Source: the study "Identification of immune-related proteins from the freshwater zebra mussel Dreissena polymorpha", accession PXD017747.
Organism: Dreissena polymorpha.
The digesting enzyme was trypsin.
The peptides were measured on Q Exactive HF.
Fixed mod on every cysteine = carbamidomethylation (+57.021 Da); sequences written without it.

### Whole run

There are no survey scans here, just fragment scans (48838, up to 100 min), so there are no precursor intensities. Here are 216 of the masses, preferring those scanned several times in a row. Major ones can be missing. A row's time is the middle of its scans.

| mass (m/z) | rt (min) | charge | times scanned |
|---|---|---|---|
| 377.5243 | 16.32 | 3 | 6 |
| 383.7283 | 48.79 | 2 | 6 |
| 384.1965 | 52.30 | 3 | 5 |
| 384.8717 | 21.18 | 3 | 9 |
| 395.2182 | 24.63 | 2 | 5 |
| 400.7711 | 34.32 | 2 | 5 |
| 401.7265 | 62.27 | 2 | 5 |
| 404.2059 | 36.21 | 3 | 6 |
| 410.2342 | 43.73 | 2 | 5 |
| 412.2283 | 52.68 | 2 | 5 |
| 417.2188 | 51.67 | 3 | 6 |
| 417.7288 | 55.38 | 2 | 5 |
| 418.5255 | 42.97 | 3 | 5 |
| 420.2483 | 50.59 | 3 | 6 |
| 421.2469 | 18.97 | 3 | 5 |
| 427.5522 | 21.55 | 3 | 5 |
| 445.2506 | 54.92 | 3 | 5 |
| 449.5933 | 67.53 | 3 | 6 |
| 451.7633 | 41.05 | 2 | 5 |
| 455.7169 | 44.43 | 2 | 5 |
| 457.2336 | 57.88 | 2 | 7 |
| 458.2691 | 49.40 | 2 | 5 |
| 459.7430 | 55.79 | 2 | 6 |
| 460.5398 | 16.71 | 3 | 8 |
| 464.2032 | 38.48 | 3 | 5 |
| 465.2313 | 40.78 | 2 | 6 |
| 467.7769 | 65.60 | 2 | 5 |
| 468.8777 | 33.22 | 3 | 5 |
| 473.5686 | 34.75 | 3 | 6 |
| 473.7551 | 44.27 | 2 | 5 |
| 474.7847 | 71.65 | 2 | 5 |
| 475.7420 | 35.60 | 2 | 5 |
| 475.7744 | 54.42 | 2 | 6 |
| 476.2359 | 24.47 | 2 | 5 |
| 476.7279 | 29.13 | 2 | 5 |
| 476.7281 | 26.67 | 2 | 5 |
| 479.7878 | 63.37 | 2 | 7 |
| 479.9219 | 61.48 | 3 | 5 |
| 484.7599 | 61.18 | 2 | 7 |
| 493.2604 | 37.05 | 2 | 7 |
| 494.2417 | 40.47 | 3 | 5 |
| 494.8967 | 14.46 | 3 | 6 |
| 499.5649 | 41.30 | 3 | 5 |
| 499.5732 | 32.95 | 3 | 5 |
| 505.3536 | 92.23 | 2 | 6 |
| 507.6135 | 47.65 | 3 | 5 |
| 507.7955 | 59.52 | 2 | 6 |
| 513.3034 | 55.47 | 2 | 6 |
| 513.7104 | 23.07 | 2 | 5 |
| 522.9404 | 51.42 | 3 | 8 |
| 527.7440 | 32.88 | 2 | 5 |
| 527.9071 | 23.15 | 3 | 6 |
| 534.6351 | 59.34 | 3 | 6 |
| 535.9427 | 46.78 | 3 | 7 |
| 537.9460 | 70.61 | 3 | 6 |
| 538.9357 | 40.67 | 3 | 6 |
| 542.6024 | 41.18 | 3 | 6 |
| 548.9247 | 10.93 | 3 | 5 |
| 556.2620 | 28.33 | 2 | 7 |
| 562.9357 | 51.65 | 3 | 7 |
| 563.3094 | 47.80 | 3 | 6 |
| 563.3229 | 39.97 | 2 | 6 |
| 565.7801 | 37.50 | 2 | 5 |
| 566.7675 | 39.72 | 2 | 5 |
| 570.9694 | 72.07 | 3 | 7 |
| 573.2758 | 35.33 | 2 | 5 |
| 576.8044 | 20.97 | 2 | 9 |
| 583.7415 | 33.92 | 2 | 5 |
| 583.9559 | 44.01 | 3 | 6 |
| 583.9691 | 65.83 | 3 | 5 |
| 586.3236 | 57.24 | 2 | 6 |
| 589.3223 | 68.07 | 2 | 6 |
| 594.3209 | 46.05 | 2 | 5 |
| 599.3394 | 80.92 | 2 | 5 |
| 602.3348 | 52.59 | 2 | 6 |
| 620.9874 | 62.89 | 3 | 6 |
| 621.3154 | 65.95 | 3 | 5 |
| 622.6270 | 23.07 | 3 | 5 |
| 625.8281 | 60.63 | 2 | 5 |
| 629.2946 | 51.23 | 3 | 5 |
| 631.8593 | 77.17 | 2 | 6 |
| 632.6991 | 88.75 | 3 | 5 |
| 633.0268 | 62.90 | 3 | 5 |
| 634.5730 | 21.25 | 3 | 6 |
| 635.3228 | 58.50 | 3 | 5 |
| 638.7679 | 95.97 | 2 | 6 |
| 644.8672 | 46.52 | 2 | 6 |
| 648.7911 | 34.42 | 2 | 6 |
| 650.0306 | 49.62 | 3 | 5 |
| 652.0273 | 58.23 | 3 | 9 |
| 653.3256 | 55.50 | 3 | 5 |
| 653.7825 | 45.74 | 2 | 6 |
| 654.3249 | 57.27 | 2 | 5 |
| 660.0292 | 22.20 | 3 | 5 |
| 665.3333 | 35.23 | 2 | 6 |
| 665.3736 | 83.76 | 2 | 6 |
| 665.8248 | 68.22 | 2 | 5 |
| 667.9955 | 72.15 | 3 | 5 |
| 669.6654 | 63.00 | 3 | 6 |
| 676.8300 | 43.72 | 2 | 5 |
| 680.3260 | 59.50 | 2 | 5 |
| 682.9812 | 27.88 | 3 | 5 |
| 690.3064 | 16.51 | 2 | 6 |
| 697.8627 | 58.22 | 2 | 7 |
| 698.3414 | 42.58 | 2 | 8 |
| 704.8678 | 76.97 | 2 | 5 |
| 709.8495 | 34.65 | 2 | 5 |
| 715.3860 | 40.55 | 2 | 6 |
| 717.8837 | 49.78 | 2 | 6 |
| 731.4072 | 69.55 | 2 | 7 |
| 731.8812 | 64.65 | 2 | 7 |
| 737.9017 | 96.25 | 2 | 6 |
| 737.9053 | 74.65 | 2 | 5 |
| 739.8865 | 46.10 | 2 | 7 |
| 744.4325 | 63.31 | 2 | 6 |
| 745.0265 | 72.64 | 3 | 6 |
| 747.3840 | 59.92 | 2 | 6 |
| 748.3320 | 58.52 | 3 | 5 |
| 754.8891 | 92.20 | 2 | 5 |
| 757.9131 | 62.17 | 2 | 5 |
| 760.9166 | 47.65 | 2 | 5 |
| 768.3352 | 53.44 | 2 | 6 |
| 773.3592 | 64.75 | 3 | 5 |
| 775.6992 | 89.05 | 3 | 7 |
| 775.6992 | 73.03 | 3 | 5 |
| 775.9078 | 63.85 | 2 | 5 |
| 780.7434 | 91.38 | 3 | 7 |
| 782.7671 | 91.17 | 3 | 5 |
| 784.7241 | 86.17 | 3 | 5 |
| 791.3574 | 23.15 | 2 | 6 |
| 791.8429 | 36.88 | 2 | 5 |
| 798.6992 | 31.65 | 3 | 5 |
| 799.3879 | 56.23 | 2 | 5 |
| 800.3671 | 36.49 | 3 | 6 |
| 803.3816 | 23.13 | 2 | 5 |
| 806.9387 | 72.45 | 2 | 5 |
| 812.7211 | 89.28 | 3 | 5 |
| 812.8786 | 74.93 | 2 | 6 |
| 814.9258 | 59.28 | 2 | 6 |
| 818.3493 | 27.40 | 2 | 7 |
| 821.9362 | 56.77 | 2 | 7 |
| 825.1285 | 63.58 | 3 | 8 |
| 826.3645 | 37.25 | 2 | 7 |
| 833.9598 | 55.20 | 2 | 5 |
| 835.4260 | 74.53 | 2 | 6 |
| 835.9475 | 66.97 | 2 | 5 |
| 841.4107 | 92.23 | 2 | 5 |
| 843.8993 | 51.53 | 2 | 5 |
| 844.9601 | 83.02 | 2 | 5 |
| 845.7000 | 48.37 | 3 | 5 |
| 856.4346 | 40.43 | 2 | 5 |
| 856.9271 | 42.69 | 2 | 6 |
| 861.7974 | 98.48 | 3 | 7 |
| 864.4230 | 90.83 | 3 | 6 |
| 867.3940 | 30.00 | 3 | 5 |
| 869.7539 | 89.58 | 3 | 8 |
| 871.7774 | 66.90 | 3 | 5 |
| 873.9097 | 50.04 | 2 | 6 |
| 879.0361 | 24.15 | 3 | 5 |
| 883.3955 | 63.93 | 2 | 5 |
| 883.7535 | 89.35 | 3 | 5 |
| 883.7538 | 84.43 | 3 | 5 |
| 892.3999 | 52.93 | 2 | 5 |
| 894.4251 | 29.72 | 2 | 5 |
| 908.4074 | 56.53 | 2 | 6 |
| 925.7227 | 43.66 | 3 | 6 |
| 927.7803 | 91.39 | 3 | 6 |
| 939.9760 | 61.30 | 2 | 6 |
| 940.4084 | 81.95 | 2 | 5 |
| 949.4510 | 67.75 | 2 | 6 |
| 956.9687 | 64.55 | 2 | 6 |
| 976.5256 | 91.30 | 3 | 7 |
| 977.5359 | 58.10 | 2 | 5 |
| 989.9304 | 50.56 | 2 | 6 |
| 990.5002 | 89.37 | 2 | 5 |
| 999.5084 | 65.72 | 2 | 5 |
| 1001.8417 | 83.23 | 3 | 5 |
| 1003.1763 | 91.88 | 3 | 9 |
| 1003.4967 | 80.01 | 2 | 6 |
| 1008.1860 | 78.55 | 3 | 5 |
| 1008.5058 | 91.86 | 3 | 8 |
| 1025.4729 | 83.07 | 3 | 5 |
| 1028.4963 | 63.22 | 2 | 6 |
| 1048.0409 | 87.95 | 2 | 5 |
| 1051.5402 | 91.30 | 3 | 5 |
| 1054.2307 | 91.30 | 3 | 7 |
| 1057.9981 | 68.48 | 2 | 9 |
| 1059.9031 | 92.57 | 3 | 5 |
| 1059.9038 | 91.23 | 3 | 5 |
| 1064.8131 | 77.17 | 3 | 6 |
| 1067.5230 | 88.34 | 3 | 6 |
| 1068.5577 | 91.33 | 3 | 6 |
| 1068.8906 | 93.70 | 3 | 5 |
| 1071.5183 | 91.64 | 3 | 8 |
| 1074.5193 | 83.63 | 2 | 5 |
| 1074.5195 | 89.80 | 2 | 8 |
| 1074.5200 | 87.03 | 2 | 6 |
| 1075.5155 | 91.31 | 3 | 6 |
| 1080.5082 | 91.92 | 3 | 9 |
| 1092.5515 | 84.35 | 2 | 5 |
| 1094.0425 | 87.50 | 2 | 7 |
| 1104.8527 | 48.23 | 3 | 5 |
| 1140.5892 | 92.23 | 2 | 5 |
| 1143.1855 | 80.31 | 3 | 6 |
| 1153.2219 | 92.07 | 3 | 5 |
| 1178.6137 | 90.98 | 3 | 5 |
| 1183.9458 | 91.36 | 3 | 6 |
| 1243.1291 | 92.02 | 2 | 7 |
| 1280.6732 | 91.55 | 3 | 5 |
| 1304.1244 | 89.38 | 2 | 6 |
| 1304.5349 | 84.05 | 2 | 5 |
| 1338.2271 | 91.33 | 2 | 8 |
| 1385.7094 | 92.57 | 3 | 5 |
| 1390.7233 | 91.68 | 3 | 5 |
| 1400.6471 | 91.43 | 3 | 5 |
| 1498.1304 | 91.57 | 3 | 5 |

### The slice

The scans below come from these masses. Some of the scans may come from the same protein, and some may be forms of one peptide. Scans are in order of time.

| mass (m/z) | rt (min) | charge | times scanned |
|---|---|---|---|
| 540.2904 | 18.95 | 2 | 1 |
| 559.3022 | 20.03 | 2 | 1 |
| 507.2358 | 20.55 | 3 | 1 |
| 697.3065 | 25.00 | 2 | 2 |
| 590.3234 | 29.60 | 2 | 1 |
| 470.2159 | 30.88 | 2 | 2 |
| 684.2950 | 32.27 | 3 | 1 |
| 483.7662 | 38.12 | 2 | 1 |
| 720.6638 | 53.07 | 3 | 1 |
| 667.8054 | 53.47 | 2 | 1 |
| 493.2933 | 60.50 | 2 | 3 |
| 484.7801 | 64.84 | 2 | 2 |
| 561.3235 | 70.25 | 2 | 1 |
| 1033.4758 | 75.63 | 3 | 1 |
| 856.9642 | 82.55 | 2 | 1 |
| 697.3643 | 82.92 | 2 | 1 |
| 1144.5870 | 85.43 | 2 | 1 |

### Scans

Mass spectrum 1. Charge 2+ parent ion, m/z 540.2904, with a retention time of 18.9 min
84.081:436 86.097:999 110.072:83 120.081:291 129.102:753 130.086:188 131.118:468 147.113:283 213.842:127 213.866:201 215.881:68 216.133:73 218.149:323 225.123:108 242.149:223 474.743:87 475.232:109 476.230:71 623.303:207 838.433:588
Potential peptides:
  LQSKFEEAK, 99%
From: Protein disulfide-isomerase (DPMN_114495, A0A9D4QRL5)
Ions assigned:
84.081 436 immonium K-NH3
86.097 999 immonium L/I
110.072 83 ?
120.081 291 immonium F
129.102 753 y1-H2O
130.086 188 y1-NH3
131.118 468 ?
147.113 283 y1
213.842 127 ?
213.866 201 ?
215.881 68 ?
216.133 73 internal SK
218.149 323 y2
225.123 108 b2-NH3
242.149 223 b2
474.743 87 y8-H2O^2
475.232 109 y8-NH3^2
476.230 71 y4
623.303 207 y5
838.433 588 y7

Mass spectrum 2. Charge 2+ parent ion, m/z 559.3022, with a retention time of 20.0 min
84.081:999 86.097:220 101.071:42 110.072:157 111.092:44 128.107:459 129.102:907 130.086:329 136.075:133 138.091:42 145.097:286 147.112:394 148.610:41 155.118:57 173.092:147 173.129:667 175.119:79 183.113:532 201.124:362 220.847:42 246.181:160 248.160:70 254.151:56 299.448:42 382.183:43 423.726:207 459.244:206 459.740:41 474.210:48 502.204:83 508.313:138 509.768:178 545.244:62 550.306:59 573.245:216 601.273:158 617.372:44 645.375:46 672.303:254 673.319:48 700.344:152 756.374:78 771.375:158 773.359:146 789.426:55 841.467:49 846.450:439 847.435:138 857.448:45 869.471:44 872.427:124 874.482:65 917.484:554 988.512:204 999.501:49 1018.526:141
Potential peptides:
  VTAGGSHYVVK, 99%
From: Uncharacterized protein (DPMN_037776, A0A9D4RML7)
Ions assigned:
84.081 999 immonium K-NH3
86.097 220 ?
101.071 42 ?
110.072 157 immonium H
111.092 44 ?
128.107 459 ?
129.102 907 y1-H2O
130.086 329 y1-NH3
136.075 133 immonium Y
138.091 42 ?
145.097 286 internal TA-CO
147.112 394 y1
148.610 41 ?
155.118 57 ?
173.092 147 internal TA
173.129 667 a2
175.119 79 ?
183.113 532 b2-H2O
201.124 362 b2
220.847 42 ?
246.181 160 y2
248.160 70 ?
254.151 56 b3-H2O
299.448 42 ?
382.183 43 ?
423.726 207 y8^2
459.244 206 y9^2
459.740 41 ?
474.210 48 ?
502.204 83 ?
508.313 138 y4
509.768 178 y10^2
545.244 62 ?
550.306 59 p-H2O^2
573.245 216 ?
601.273 158 ?
617.372 44 ?
645.375 46 y5
672.303 254 ?
673.319 48 ?
700.344 152 ?
756.374 78 ?
771.375 158 ?
773.359 146 b8
789.426 55 y7
841.467 49 ?
846.450 439 y8
847.435 138 ?
857.448 45 ?
869.471 44 ?
872.427 124 b9
874.482 65 ?
917.484 554 y9
988.512 204 ?
999.501 49 ?
1018.526 141 y10

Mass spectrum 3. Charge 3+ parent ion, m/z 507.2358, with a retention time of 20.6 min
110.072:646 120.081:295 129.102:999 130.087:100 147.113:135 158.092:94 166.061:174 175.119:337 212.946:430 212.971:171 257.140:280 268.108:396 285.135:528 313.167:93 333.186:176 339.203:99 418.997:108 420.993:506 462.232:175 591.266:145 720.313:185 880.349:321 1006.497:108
Potential peptides:
  FHINKCEEETGR, 99%
From: Laminin subunit alpha (DPMN_105211, A0A9D4HB69)
Ions assigned:
110.072 646 immonium H
120.081 295 immonium F
129.102 999 ?
130.087 100 ?
147.113 135 ?
158.092 94 y1-NH3
166.061 174 ?
175.119 337 y1
212.946 430 ?
212.971 171 ?
257.140 280 a2
268.108 396 ?
285.135 528 b2
313.167 93 ?
333.186 176 y3
339.203 99 ?
418.997 108 ?
420.993 506 ?
462.232 175 y4
591.266 145 y5
720.313 185 y6
880.349 321 y7
1006.497 108 ?

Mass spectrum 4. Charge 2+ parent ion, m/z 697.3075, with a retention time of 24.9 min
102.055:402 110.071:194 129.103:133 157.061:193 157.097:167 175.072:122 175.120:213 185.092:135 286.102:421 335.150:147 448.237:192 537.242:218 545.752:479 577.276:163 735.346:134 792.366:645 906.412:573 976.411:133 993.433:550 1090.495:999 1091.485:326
Potential peptides:
  SSEPSNGSAELCR, 99%
From: C-type lectin domain-containing protein (DPMN_135401, A0A9D4FY22)
Ions assigned:
102.055 402 immonium E
110.071 194 ?
129.103 133 ?
157.061 193 b2-H2O
157.097 167 internal PS-CO
175.072 122 b2
175.120 213 y1
185.092 135 internal PS
286.102 421 b3-H2O
335.150 147 y2
448.237 192 y3
537.242 218 y10-NH3^2
545.752 479 y10^2
577.276 163 y4
735.346 134 y6
792.366 645 y7
906.412 573 y8
976.411 133 y9-NH3
993.433 550 y9
1090.495 999 y10
1091.485 326 ?

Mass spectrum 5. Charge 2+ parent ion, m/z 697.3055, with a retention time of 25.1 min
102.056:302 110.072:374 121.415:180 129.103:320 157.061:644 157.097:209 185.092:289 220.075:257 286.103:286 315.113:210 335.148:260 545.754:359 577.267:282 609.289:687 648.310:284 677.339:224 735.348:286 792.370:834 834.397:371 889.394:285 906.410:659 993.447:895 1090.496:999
Same precursor as scan 4 and at about the same time. Shared peaks include scan 4's y2, y4, y6, y7, y8, y9, y10 and y10^2.
Potential peptides:
  SSEPSNGSAELCR, 99%
From: C-type lectin domain-containing protein (DPMN_135401, A0A9D4FY22)
Ions assigned:
102.056 302 immonium E
110.072 374 ?
121.415 180 ?
129.103 320 ?
157.061 644 b2-H2O
157.097 209 internal PS-CO
185.092 289 internal PS
220.075 257 ?
286.103 286 b3-H2O
315.113 210 ?
335.148 260 y2
545.754 359 y10^2
577.267 282 y4
609.289 687 ?
648.310 284 y5
677.339 224 ?
735.348 286 y6
792.370 834 y7
834.397 371 ?
889.394 285 y8-NH3
906.410 659 y8
993.447 895 y9
1090.496 999 y10

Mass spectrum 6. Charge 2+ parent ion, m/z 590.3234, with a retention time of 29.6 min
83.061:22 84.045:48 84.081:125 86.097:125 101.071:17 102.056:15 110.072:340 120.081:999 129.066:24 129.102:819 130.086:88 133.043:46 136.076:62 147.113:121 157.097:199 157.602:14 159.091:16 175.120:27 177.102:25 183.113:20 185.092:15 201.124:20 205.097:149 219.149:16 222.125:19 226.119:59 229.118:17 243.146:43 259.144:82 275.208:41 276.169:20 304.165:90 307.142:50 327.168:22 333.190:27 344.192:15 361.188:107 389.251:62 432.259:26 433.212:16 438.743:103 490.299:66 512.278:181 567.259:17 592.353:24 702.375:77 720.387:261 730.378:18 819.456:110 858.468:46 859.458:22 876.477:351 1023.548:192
Potential peptides:
  GVFGVETTNKK, 99%
From: Chloride intracellular channel (DPMN_043868, A0A9D4D3I0)
Ions assigned:
83.061 22 ?
84.045 48 immonium E-H2O
84.081 125 immonium K-NH3
86.097 125 ?
101.071 17 ?
102.056 15 immonium E
110.072 340 ?
120.081 999 immonium F
129.066 24 ?
129.102 819 a2
130.086 88 y1-NH3
133.043 46 ?
136.076 62 ?
147.113 121 y1
157.097 199 b2
157.602 14 ?
159.091 16 ?
175.120 27 ?
177.102 25 internal FG-CO
183.113 20 ?
185.092 15 ?
201.124 20 internal VE-CO
205.097 149 internal FG
219.149 16 ?
222.125 19 ?
226.119 59 ?
229.118 17 internal VE
243.146 43 internal NK
259.144 82 ?
275.208 41 y2
276.169 20 a3
304.165 90 b3
307.142 50 ?
327.168 22 ?
333.190 27 a4
344.192 15 internal TNK
361.188 107 b4
389.251 62 y3
432.259 26 ?
433.212 16 ?
438.743 103 y8^2
490.299 66 y4
512.278 181 y9^2
567.259 17 ?
592.353 24 ?
702.375 77 y6-H2O
720.387 261 y6
730.378 18 ?
819.456 110 y7
858.468 46 y8-H2O
859.458 22 y8-NH3
876.477 351 y8
1023.548 192 y9

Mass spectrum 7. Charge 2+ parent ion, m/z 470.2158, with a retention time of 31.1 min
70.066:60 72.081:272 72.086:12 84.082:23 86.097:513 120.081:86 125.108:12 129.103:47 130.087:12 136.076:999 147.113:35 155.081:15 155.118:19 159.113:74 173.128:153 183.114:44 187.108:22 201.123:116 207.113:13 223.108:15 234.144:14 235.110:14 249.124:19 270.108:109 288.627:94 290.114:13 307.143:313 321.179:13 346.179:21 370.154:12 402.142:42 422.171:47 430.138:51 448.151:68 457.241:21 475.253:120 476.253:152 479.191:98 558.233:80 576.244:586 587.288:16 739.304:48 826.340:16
Potential peptides:
  LSYPGDCK, 99%
From: Uncharacterized protein (DPMN_037776, A0A9D4RML7)
Ions assigned:
70.066 60 immonium P
72.081 272 ?
72.086 12 ?
84.082 23 immonium K-NH3
86.097 513 immonium L/I
120.081 86 ?
125.108 12 ?
129.103 47 y1-H2O
130.087 12 y1-NH3
136.076 999 immonium Y
147.113 35 y1
155.081 15 internal PG
155.118 19 ?
159.113 74 ?
173.128 153 a2
183.114 44 b2-H2O
187.108 22 ?
201.123 116 b2
207.113 13 ?
223.108 15 ?
234.144 14 ?
235.110 14 ?
249.124 19 ?
270.108 109 internal PGD
288.627 94 y5^2
290.114 13 y2-NH3
307.143 313 y2
321.179 13 ?
346.179 21 b3-H2O
370.154 12 y6^2
402.142 42 ?
422.171 47 y3
430.138 51 internal PGDC
448.151 68 ?
457.241 21 ?
475.253 120 ?
476.253 152 ?
479.191 98 y4
558.233 80 y5-H2O
576.244 586 y5
587.288 16 ?
739.304 48 y6
826.340 16 y7

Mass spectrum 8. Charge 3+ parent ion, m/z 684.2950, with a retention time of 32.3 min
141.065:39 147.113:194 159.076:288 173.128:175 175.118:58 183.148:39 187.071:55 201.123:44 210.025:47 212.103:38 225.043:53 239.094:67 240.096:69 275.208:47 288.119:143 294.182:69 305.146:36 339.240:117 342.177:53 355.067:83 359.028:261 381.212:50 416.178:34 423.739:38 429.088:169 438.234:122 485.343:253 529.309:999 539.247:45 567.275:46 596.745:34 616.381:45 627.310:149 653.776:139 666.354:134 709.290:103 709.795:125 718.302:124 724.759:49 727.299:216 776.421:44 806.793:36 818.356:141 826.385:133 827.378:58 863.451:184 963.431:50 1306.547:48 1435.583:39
Potential peptides:
  TGEQTVENDNHVCEGSFK, 99%
From: C-type lectin domain-containing protein (DPMN_135401, A0A9D4FY22)
Ions assigned:
141.065 39 b2-H2O
147.113 194 y1
159.076 288 b2
173.128 175 ?
175.118 58 ?
183.148 39 ?
187.071 55 ?
201.123 44 ?
210.025 47 ?
212.103 38 ?
225.043 53 ?
239.094 67 ?
240.096 69 ?
275.208 47 ?
288.119 143 b3
294.182 69 y2
305.146 36 ?
339.240 117 ?
342.177 53 ?
355.067 83 ?
359.028 261 ?
381.212 50 y3
416.178 34 b4
423.739 38 ?
429.088 169 ?
438.234 122 y4
485.343 253 ?
529.309 999 ?
539.247 45 y9^2
567.275 46 y5
596.745 34 ?
616.381 45 ?
627.310 149 ?
653.776 139 y11^2
666.354 134 ?
709.290 103 y6-H2O
709.795 125 ?
718.302 124 y12^2
724.759 49 ?
727.299 216 y6
776.421 44 ?
806.793 36 ?
818.356 141 y14^2
826.385 133 y7
827.378 58 ?
863.451 184 ?
963.431 50 y8
1306.547 48 y11
1435.583 39 y12

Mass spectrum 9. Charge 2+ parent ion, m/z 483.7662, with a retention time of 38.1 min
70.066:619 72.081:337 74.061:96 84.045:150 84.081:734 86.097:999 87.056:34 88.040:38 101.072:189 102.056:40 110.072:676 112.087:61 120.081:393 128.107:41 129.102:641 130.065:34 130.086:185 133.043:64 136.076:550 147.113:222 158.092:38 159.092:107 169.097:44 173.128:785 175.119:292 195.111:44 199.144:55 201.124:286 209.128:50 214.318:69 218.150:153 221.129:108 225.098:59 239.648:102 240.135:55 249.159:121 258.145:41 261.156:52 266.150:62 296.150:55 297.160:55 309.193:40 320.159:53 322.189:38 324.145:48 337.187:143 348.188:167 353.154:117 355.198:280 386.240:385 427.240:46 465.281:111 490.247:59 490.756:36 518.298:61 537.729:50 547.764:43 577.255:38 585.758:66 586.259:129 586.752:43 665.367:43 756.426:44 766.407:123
Potential peptides:
  TVTFAVSNK, 99%
From: Protein disulfide-isomerase (DPMN_114495, A0A9D4QRL5)
Ions assigned:
70.066 619 ?
72.081 337 immonium V
74.061 96 a1
84.045 150 ?
84.081 734 immonium K-NH3
86.097 999 ?
87.056 34 immonium N
88.040 38 ?
101.072 189 ?
102.056 40 ?
110.072 676 ?
112.087 61 ?
120.081 393 immonium F
128.107 41 ?
129.102 641 y1-H2O
130.065 34 ?
130.086 185 y1-NH3
133.043 64 ?
136.076 550 ?
147.113 222 y1
158.092 38 ?
159.092 107 ?
169.097 44 ?
173.128 785 a2
175.119 292 ?
195.111 44 ?
199.144 55 ?
201.124 286 b2
209.128 50 ?
214.318 69 ?
218.150 153 ?
221.129 108 ?
225.098 59 ?
239.648 102 ?
240.135 55 internal AVS-H2O
249.159 121 ?
258.145 41 internal AVS
261.156 52 y2
266.150 62 ?
296.150 55 ?
297.160 55 ?
309.193 40 ?
320.159 53 internal TFA
322.189 38 ?
324.145 48 ?
337.187 143 ?
348.188 167 y3
353.154 117 ?
355.198 280 ?
386.240 385 ?
427.240 46 ?
465.281 111 ?
490.247 59 ?
490.756 36 ?
518.298 61 y5
537.729 50 ?
547.764 43 ?
577.255 38 ?
585.758 66 ?
586.259 129 ?
586.752 43 ?
665.367 43 y6
756.426 44 ?
766.407 123 y7

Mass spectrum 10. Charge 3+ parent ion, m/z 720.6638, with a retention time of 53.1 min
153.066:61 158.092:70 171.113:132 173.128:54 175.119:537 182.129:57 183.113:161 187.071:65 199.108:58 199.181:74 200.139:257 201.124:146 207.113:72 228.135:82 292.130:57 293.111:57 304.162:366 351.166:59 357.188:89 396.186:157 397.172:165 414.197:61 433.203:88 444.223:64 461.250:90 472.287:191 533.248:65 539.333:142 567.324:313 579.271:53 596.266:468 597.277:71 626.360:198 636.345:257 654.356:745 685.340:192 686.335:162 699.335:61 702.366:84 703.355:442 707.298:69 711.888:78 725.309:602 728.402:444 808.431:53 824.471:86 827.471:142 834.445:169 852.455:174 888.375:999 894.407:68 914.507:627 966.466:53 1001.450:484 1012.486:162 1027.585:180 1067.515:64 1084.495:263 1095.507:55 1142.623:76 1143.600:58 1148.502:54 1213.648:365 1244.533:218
Potential peptides: no peptide assigned

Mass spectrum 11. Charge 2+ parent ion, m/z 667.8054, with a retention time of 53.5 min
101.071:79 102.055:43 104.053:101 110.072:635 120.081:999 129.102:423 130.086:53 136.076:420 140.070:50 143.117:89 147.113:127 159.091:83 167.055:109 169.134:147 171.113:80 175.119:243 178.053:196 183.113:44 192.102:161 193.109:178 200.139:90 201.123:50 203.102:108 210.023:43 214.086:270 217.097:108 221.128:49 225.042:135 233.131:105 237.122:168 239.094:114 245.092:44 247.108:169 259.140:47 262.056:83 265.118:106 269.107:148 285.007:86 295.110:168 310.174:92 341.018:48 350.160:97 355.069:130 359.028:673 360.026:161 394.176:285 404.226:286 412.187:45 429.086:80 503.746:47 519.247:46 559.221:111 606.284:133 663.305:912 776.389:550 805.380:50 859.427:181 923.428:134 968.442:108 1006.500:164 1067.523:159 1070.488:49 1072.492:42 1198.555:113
Potential peptides:
  YTFM[+15.9949]IGSDGATR, 99%
From: Uncharacterized protein (DPMN_055349, A0A9D4CSJ1)
Ions assigned:
101.071 79 ?
102.055 43 ?
104.053 101 immonium M
110.072 635 ?
120.081 999 immonium F
129.102 423 ?
130.086 53 ?
136.076 420 immonium Y
140.070 50 ?
143.117 89 internal IG-CO
147.113 127 ?
159.091 83 ?
167.055 109 ?
169.134 147 ?
171.113 80 internal IG
175.119 243 y1
178.053 196 ?
183.113 44 ?
192.102 161 ?
193.109 178 ?
200.139 90 ?
201.123 50 ?
203.102 108 ?
210.023 43 ?
214.086 270 ?
217.097 108 ?
221.128 49 ?
225.042 135 ?
233.131 105 ?
237.122 168 a2
239.094 114 ?
245.092 44 ?
247.108 169 b2-H2O
259.140 47 y2-NH3
262.056 83 ?
265.118 106 b2
269.107 148 ?
285.007 86 ?
295.110 168 internal FM[+15.9949]
310.174 92 ?
341.018 48 ?
350.160 97 ?
355.069 130 ?
359.028 673 ?
360.026 161 ?
394.176 285 b3-H2O
404.226 286 y4
412.187 45 b3
429.086 80 ?
503.746 47 ?
519.247 46 y5
559.221 111 b4
606.284 133 y6
663.305 912 y7
776.389 550 y8
805.380 50 ?
859.427 181 y9-CH4SO
923.428 134 y9
968.442 108 ?
1006.500 164 y10-CH4SO
1067.523 159 ?
1070.488 49 y10
1072.492 42 ?
1198.555 113 ?

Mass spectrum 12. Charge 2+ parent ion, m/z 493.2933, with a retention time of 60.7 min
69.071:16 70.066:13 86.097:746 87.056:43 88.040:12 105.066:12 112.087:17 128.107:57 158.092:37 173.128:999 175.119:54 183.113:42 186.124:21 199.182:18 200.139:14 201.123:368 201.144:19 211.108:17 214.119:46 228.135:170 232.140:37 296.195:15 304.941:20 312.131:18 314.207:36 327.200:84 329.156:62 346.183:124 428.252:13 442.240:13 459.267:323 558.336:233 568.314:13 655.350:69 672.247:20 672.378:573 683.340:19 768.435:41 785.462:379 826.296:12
Potential peptides:
  SIINVLNGR, 99%
From: Uncharacterized protein (DPMN_037776, A0A9D4RML7)
Ions assigned:
69.071 16 ?
70.066 13 ?
86.097 746 immonium L/I
87.056 43 immonium N
88.040 12 ?
105.066 12 ?
112.087 17 immonium R-NH3
128.107 57 ?
158.092 37 y1-NH3
173.128 999 a2
175.119 54 y1
183.113 42 b2-H2O
186.124 21 internal NV-CO
199.182 18 ?
200.139 14 internal IN-CO
201.123 368 b2
201.144 19 ?
211.108 17 ?
214.119 46 internal NV
228.135 170 internal IN
232.140 37 y2
296.195 15 b3-H2O
304.941 20 ?
312.131 18 ?
314.207 36 b3
327.200 84 internal INV
329.156 62 y3-NH3
346.183 124 y3
428.252 13 b4
442.240 13 y4-NH3
459.267 323 y4
558.336 233 y5
568.314 13 ?
655.350 69 y6-NH3
672.247 20 ?
672.378 573 y6
683.340 19 ?
768.435 41 y7-NH3
785.462 379 y7
826.296 12 ?

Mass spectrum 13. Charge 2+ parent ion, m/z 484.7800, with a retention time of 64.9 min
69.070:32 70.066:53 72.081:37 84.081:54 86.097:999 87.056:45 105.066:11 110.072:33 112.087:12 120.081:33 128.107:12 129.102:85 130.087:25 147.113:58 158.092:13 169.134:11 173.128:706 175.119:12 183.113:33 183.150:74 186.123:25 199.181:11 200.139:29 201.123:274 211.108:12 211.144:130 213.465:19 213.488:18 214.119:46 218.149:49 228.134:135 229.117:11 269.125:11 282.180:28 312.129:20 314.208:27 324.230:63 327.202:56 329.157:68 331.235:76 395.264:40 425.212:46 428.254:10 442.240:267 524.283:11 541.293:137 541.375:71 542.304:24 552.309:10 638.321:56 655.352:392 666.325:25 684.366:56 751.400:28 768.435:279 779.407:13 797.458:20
Relative to scan 12, this peptide measures about 17.03 Da lighter. Shared peaks include that scan's b2, b3, b4 and y1. Moved by the same mass: scan 12's y3 to 329.16, y4 to 442.24, y6 to 655.35, y7 to 768.44.
Potential peptides:
  SIINVLN[-17.0265]GR, 75%
From: Uncharacterized protein (DPMN_037776, A0A9D4RML7), if the peptide is right
Ions assigned:
69.070 32 ?
70.066 53 ?
72.081 37 immonium V
84.081 54 ?
86.097 999 immonium L/I
87.056 45 immonium N
105.066 11 ?
110.072 33 ?
112.087 12 immonium R-NH3
120.081 33 ?
128.107 12 ?
129.102 85 ?
130.087 25 ?
147.113 58 ?
158.092 13 y1-NH3
169.134 11 ?
173.128 706 a2
175.119 12 y1
183.113 33 b2-H2O
183.150 74 ?
186.123 25 internal NV-CO
199.181 11 ?
200.139 29 internal IN-CO
201.123 274 b2
211.108 12 internal LN[-17.0265]
211.144 130 ?
213.465 19 ?
213.488 18 ?
214.119 46 internal NV
218.149 49 ?
228.134 135 internal IN
229.117 11 ?
269.125 11 ?
282.180 28 ?
312.129 20 y3-NH3
314.208 27 b3
324.230 63 ?
327.202 56 internal INV
329.157 68 y3
331.235 76 ?
395.264 40 ?
425.212 46 y4-NH3
428.254 10 b4
442.240 267 y4
524.283 11 y5-NH3
541.293 137 ?
541.375 71 ?
542.304 24 ?
552.309 10 ?
638.321 56 y6-NH3
655.352 392 y6
666.325 25 ?
684.366 56 ?
751.400 28 ?
768.435 279 y7
779.407 13 ?
797.458 20 ?

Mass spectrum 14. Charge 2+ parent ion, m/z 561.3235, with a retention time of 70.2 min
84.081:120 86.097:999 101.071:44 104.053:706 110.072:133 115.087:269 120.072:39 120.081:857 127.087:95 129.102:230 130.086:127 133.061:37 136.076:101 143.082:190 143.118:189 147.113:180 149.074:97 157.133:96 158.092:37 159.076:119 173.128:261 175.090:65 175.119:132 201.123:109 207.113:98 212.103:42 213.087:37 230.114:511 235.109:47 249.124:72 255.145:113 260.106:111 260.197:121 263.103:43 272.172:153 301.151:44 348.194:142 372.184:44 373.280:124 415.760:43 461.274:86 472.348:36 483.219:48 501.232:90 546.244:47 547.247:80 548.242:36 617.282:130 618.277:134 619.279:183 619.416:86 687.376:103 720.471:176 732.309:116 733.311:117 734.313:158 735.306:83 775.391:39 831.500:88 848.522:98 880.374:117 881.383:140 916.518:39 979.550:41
Potential peptides:
  AAMQTFVLLK, 99%
From: Fibronectin type III-like domain-containing protein (DPMN_050007, A0A9D4HLU8)
Ions assigned:
84.081 120 immonium K-NH3
86.097 999 immonium L/I
101.071 44 immonium Q
104.053 706 immonium M
110.072 133 ?
115.087 269 a2
120.072 39 ?
120.081 857 immonium F
127.087 95 ?
129.102 230 y1-H2O
130.086 127 y1-NH3
133.061 37 ?
136.076 101 ?
143.082 190 b2
143.118 189 ?
147.113 180 y1
149.074 97 ?
157.133 96 ?
158.092 37 ?
159.076 119 ?
173.128 261 ?
175.090 65 ?
175.119 132 ?
201.123 109 ?
207.113 98 ?
212.103 42 internal QT-H2O
213.087 37 ?
230.114 511 internal QT
235.109 47 ?
249.124 72 internal TF
255.145 113 ?
260.106 111 internal MQ
260.197 121 y2
263.103 43 ?
272.172 153 ?
301.151 44 ?
348.194 142 internal TFV
372.184 44 ?
373.280 124 y3
415.760 43 y7-H2O^2
461.274 86 internal TFVL
472.348 36 y4
483.219 48 ?
501.232 90 ?
546.244 47 ?
547.247 80 ?
548.242 36 ?
617.282 130 ?
618.277 134 ?
619.279 183 ?
619.416 86 y5
687.376 103 ?
720.471 176 y6
732.309 116 ?
733.311 117 ?
734.313 158 ?
735.306 83 ?
775.391 39 ?
831.500 88 y7-NH3
848.522 98 y7
880.374 117 ?
881.383 140 ?
916.518 39 ?
979.550 41 ?

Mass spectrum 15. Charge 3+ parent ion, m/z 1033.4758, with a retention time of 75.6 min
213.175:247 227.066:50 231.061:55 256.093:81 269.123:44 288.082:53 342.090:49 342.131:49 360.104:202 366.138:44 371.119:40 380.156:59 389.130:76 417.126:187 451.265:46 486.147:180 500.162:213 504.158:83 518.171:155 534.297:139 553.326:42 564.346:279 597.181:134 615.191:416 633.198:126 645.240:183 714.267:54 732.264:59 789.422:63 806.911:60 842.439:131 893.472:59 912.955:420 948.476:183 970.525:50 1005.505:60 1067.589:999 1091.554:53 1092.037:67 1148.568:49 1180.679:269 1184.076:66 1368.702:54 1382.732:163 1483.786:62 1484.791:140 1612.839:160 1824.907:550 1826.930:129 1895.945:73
Potential peptides:
  [+42.0106]-SDDGTDVANGTQAPDETSDIPKYDLYIR, 99%
From: Chloride intracellular channel (DPMN_043868, A0A9D4D3I0)
Ions assigned:
213.175 247 ?
227.066 50 b2-H2O
231.061 55 internal DD
256.093 81 ?
269.123 44 ?
288.082 53 internal DDG
342.090 49 b3-H2O
342.131 49 internal PDE
360.104 202 b3
366.138 44 ?
371.119 40 ?
380.156 59 ?
389.130 76 a4
417.126 187 b4
451.265 46 y3
486.147 180 ?
500.162 213 b5-H2O
504.158 83 ?
518.171 155 b5
534.297 139 y8^2
553.326 42 ?
564.346 279 y4
597.181 134 ?
615.191 416 b6-H2O
633.198 126 b6
645.240 183 internal PDETSD
714.267 54 b7-H2O
732.264 59 b7
789.422 63 ?
806.911 60 y13^2
842.439 131 y6
893.472 59 ?
912.955 420 y15^2
948.476 183 y16^2
970.525 50 y7
1005.505 60 ?
1067.589 999 y8
1091.554 53 y19^2
1092.037 67 ?
1148.568 49 y20^2
1180.679 269 y9
1184.076 66 y21^2
1368.702 54 ?
1382.732 163 y11
1483.786 62 y12
1484.791 140 ?
1612.839 160 y13
1824.907 550 y15
1826.930 129 ?
1895.945 73 y16

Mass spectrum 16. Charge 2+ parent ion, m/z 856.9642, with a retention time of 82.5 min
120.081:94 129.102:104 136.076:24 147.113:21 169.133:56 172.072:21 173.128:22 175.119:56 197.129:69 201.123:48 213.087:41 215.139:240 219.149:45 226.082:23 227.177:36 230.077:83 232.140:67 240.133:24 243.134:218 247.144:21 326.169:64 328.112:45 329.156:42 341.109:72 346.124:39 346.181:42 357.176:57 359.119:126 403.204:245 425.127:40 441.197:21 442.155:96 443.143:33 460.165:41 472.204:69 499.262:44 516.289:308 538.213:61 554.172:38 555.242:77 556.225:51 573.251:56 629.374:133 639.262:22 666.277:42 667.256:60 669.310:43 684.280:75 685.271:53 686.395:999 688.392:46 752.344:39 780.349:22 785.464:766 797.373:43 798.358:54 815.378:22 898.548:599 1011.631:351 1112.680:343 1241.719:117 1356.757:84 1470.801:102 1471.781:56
Potential peptides:
  LENDETLLVGILGNGR, 75%
Ions assigned:
120.081 94 ?
129.102 104 ?
136.076 24 ?
147.113 21 ?
169.133 56 ?
172.072 21 internal GN
173.128 22 ?
175.119 56 y1
197.129 69 ?
201.123 48 ?
213.087 41 ?
215.139 240 a2
219.149 45 ?
226.082 23 ?
227.177 36 internal LL
230.077 83 internal ND
232.140 67 y2
240.133 24 ?
243.134 218 b2
247.144 21 ?
326.169 64 ?
328.112 45 internal DET-H2O
329.156 42 y3-NH3
341.109 72 internal END-H2O
346.124 39 internal DET
346.181 42 y3
357.176 57 b3
359.119 126 internal END
403.204 245 y4
425.127 40 ?
441.197 21 ?
442.155 96 ?
443.143 33 ?
460.165 41 internal NDET
472.204 69 b4
499.262 44 y5-NH3
516.289 308 y5
538.213 61 ?
554.172 38 ?
555.242 77 ?
556.225 51 ?
573.251 56 ?
629.374 133 y6
639.262 22 ?
666.277 42 ?
667.256 60 ?
669.310 43 ?
684.280 75 b6-H2O
685.271 53 b6-NH3
686.395 999 y7
688.392 46 ?
752.344 39 ?
780.349 22 ?
785.464 766 y8
797.373 43 b7-H2O
798.358 54 b7-NH3
815.378 22 b7
898.548 599 y9
1011.631 351 y10
1112.680 343 y11
1241.719 117 y12
1356.757 84 y13
1470.801 102 y14
1471.781 56 ?

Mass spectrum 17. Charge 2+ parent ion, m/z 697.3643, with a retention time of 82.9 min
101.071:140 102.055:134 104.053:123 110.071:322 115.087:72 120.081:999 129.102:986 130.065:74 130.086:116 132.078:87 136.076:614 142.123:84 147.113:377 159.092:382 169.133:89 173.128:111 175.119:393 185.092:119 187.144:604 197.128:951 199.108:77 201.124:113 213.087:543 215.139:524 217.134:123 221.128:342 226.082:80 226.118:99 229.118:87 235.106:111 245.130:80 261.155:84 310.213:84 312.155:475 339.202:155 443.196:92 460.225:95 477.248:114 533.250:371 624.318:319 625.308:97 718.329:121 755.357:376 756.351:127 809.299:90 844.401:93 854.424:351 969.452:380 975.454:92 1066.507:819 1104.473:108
Potential peptides:
  LTLPDVMFQMAK, 99%
From: Fibronectin type III-like domain-containing protein (DPMN_050007, A0A9D4HLU8)
Ions assigned:
101.071 140 immonium Q
102.055 134 ?
104.053 123 immonium M
110.071 322 ?
115.087 72 ?
120.081 999 immonium F
129.102 986 y1-H2O
130.065 74 ?
130.086 116 y1-NH3
132.078 87 ?
136.076 614 ?
142.123 84 ?
147.113 377 y1
159.092 382 ?
169.133 89 ?
173.128 111 ?
175.119 393 ?
185.092 119 internal PD-CO
187.144 604 a2
197.128 951 b2-H2O
199.108 77 ?
201.124 113 y2-NH3
213.087 543 internal PD
215.139 524 b2
217.134 123 ?
221.128 342 ?
226.082 80 ?
226.118 99 ?
229.118 87 ?
235.106 111 ?
245.130 80 ?
261.155 84 ?
310.213 84 b3-H2O
312.155 475 internal PDV
339.202 155 ?
443.196 92 internal PDVM
460.225 95 y4-NH3
477.248 114 y4
533.250 371 ?
624.318 319 y5
625.308 97 ?
718.329 121 ?
755.357 376 y6
756.351 127 ?
809.299 90 ?
844.401 93 ?
854.424 351 y7
969.452 380 y8
975.454 92 ?
1066.507 819 y9
1104.473 108 ?

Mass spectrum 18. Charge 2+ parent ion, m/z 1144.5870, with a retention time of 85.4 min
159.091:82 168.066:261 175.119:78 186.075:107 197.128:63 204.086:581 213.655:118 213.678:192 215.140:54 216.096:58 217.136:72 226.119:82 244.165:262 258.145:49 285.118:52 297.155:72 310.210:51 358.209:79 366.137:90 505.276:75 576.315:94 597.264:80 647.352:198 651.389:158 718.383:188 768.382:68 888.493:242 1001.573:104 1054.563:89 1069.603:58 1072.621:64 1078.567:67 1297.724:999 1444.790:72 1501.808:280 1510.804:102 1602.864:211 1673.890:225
Potential peptides:
  GDANSGLATGFPQALGLAAAFNPK, 99%
From: Fibronectin type III-like domain-containing protein (DPMN_050007, A0A9D4HLU8)
Ions assigned:
159.091 82 ?
168.066 261 ?
175.119 78 ?
186.075 107 ?
197.128 63 ?
204.086 581 ?
213.655 118 ?
213.678 192 ?
215.140 54 ?
216.096 58 a3
217.136 72 ?
226.119 82 internal PQ
244.165 262 y2
258.145 49 internal SGL
285.118 52 ?
297.155 72 internal PQA
310.210 51 ?
358.209 79 y3
366.137 90 ?
505.276 75 y4
576.315 94 y5
597.264 80 b7-H2O
647.352 198 y6
651.389 158 ?
718.383 188 y7
768.382 68 ?
888.493 242 y9
1001.573 104 y10
1054.563 89 ?
1069.603 58 ?
1072.621 64 y11
1078.567 67 ?
1297.724 999 y13
1444.790 72 y14
1501.808 280 y15
1510.804 102 ?
1602.864 211 y16
1673.890 225 y17

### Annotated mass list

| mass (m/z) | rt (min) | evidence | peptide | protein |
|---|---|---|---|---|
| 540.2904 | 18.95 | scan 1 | LQSKFEEAK | Protein disulfide-isomerase (A0A9D4QRL5) |
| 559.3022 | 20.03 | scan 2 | VTAGGSHYVVK | Uncharacterized protein (A0A9D4RML7) |
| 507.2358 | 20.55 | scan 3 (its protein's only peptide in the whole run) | FHINKCEEETGR | Laminin subunit alpha (A0A9D4HB69) (rests on one peptide) |
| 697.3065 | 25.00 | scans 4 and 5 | SSEPSNGSAELCR | C-type lectin domain-containing protein (A0A9D4FY22) |
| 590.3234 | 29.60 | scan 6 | GVFGVETTNKK | Chloride intracellular channel (A0A9D4D3I0) |
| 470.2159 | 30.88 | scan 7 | LSYPGDCK | Uncharacterized protein (A0A9D4RML7) |
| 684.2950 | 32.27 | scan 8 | TGEQTVENDNHVCEGSFK | C-type lectin domain-containing protein (A0A9D4FY22) |
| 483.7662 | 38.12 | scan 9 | TVTFAVSNK | Protein disulfide-isomerase (A0A9D4QRL5) |
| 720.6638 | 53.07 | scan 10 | unknown | - |
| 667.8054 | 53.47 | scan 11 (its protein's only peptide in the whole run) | YTFM[+15.9949]IGSDGATR | Uncharacterized protein (A0A9D4CSJ1) (rests on one peptide) |
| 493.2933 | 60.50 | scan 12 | SIINVLNGR | Uncharacterized protein (A0A9D4RML7) |
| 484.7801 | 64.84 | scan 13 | SIINVLN[-17.0265]GR (uncertain) | Uncharacterized protein (A0A9D4RML7), if the peptide is right |
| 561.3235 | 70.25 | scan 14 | AAMQTFVLLK | Fibronectin type III-like domain-containing protein (A0A9D4HLU8) |
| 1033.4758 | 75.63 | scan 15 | [+42.0106]-SDDGTDVANGTQAPDETSDIPKYDLYIR | Chloride intracellular channel (A0A9D4D3I0) |
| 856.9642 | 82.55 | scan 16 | LENDETLLVGILGNGR (uncertain) | - |
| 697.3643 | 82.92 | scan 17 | LTLPDVMFQMAK | Fibronectin type III-like domain-containing protein (A0A9D4HLU8) |
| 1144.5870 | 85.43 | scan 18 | GDANSGLATGFPQALGLAAAFNPK | Fibronectin type III-like domain-containing protein (A0A9D4HLU8) |

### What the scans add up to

- Scans 1 and 9: 2 peptides of Protein disulfide-isomerase (DPMN_114495, A0A9D4QRL5). These scans cover residues 201-209 and 284-292 of its 488 residues.
- Scans 2, 7 and 12: 3 peptides of Uncharacterized protein (DPMN_037776, A0A9D4RML7). These scans cover residues 50-57, 72-82 and 105-113 of its 163 residues. Scan 13 may belong here too.
- Scans 4, 5 and 8: 2 peptides of C-type lectin domain-containing protein (DPMN_135401, A0A9D4FY22). These scans cover residues 119-136 and 214-226 of its 251 residues.
- Scans 6 and 15: 2 peptides of Chloride intracellular channel (DPMN_043868, A0A9D4D3I0). These scans cover residues 2-29 and 263-273 of its 303 residues.
- Scans 14, 17 and 18: 3 peptides of Fibronectin type III-like domain-containing protein (DPMN_050007, A0A9D4HLU8). These scans cover residues 39-50, 80-103 and 375-384 of its 738 residues.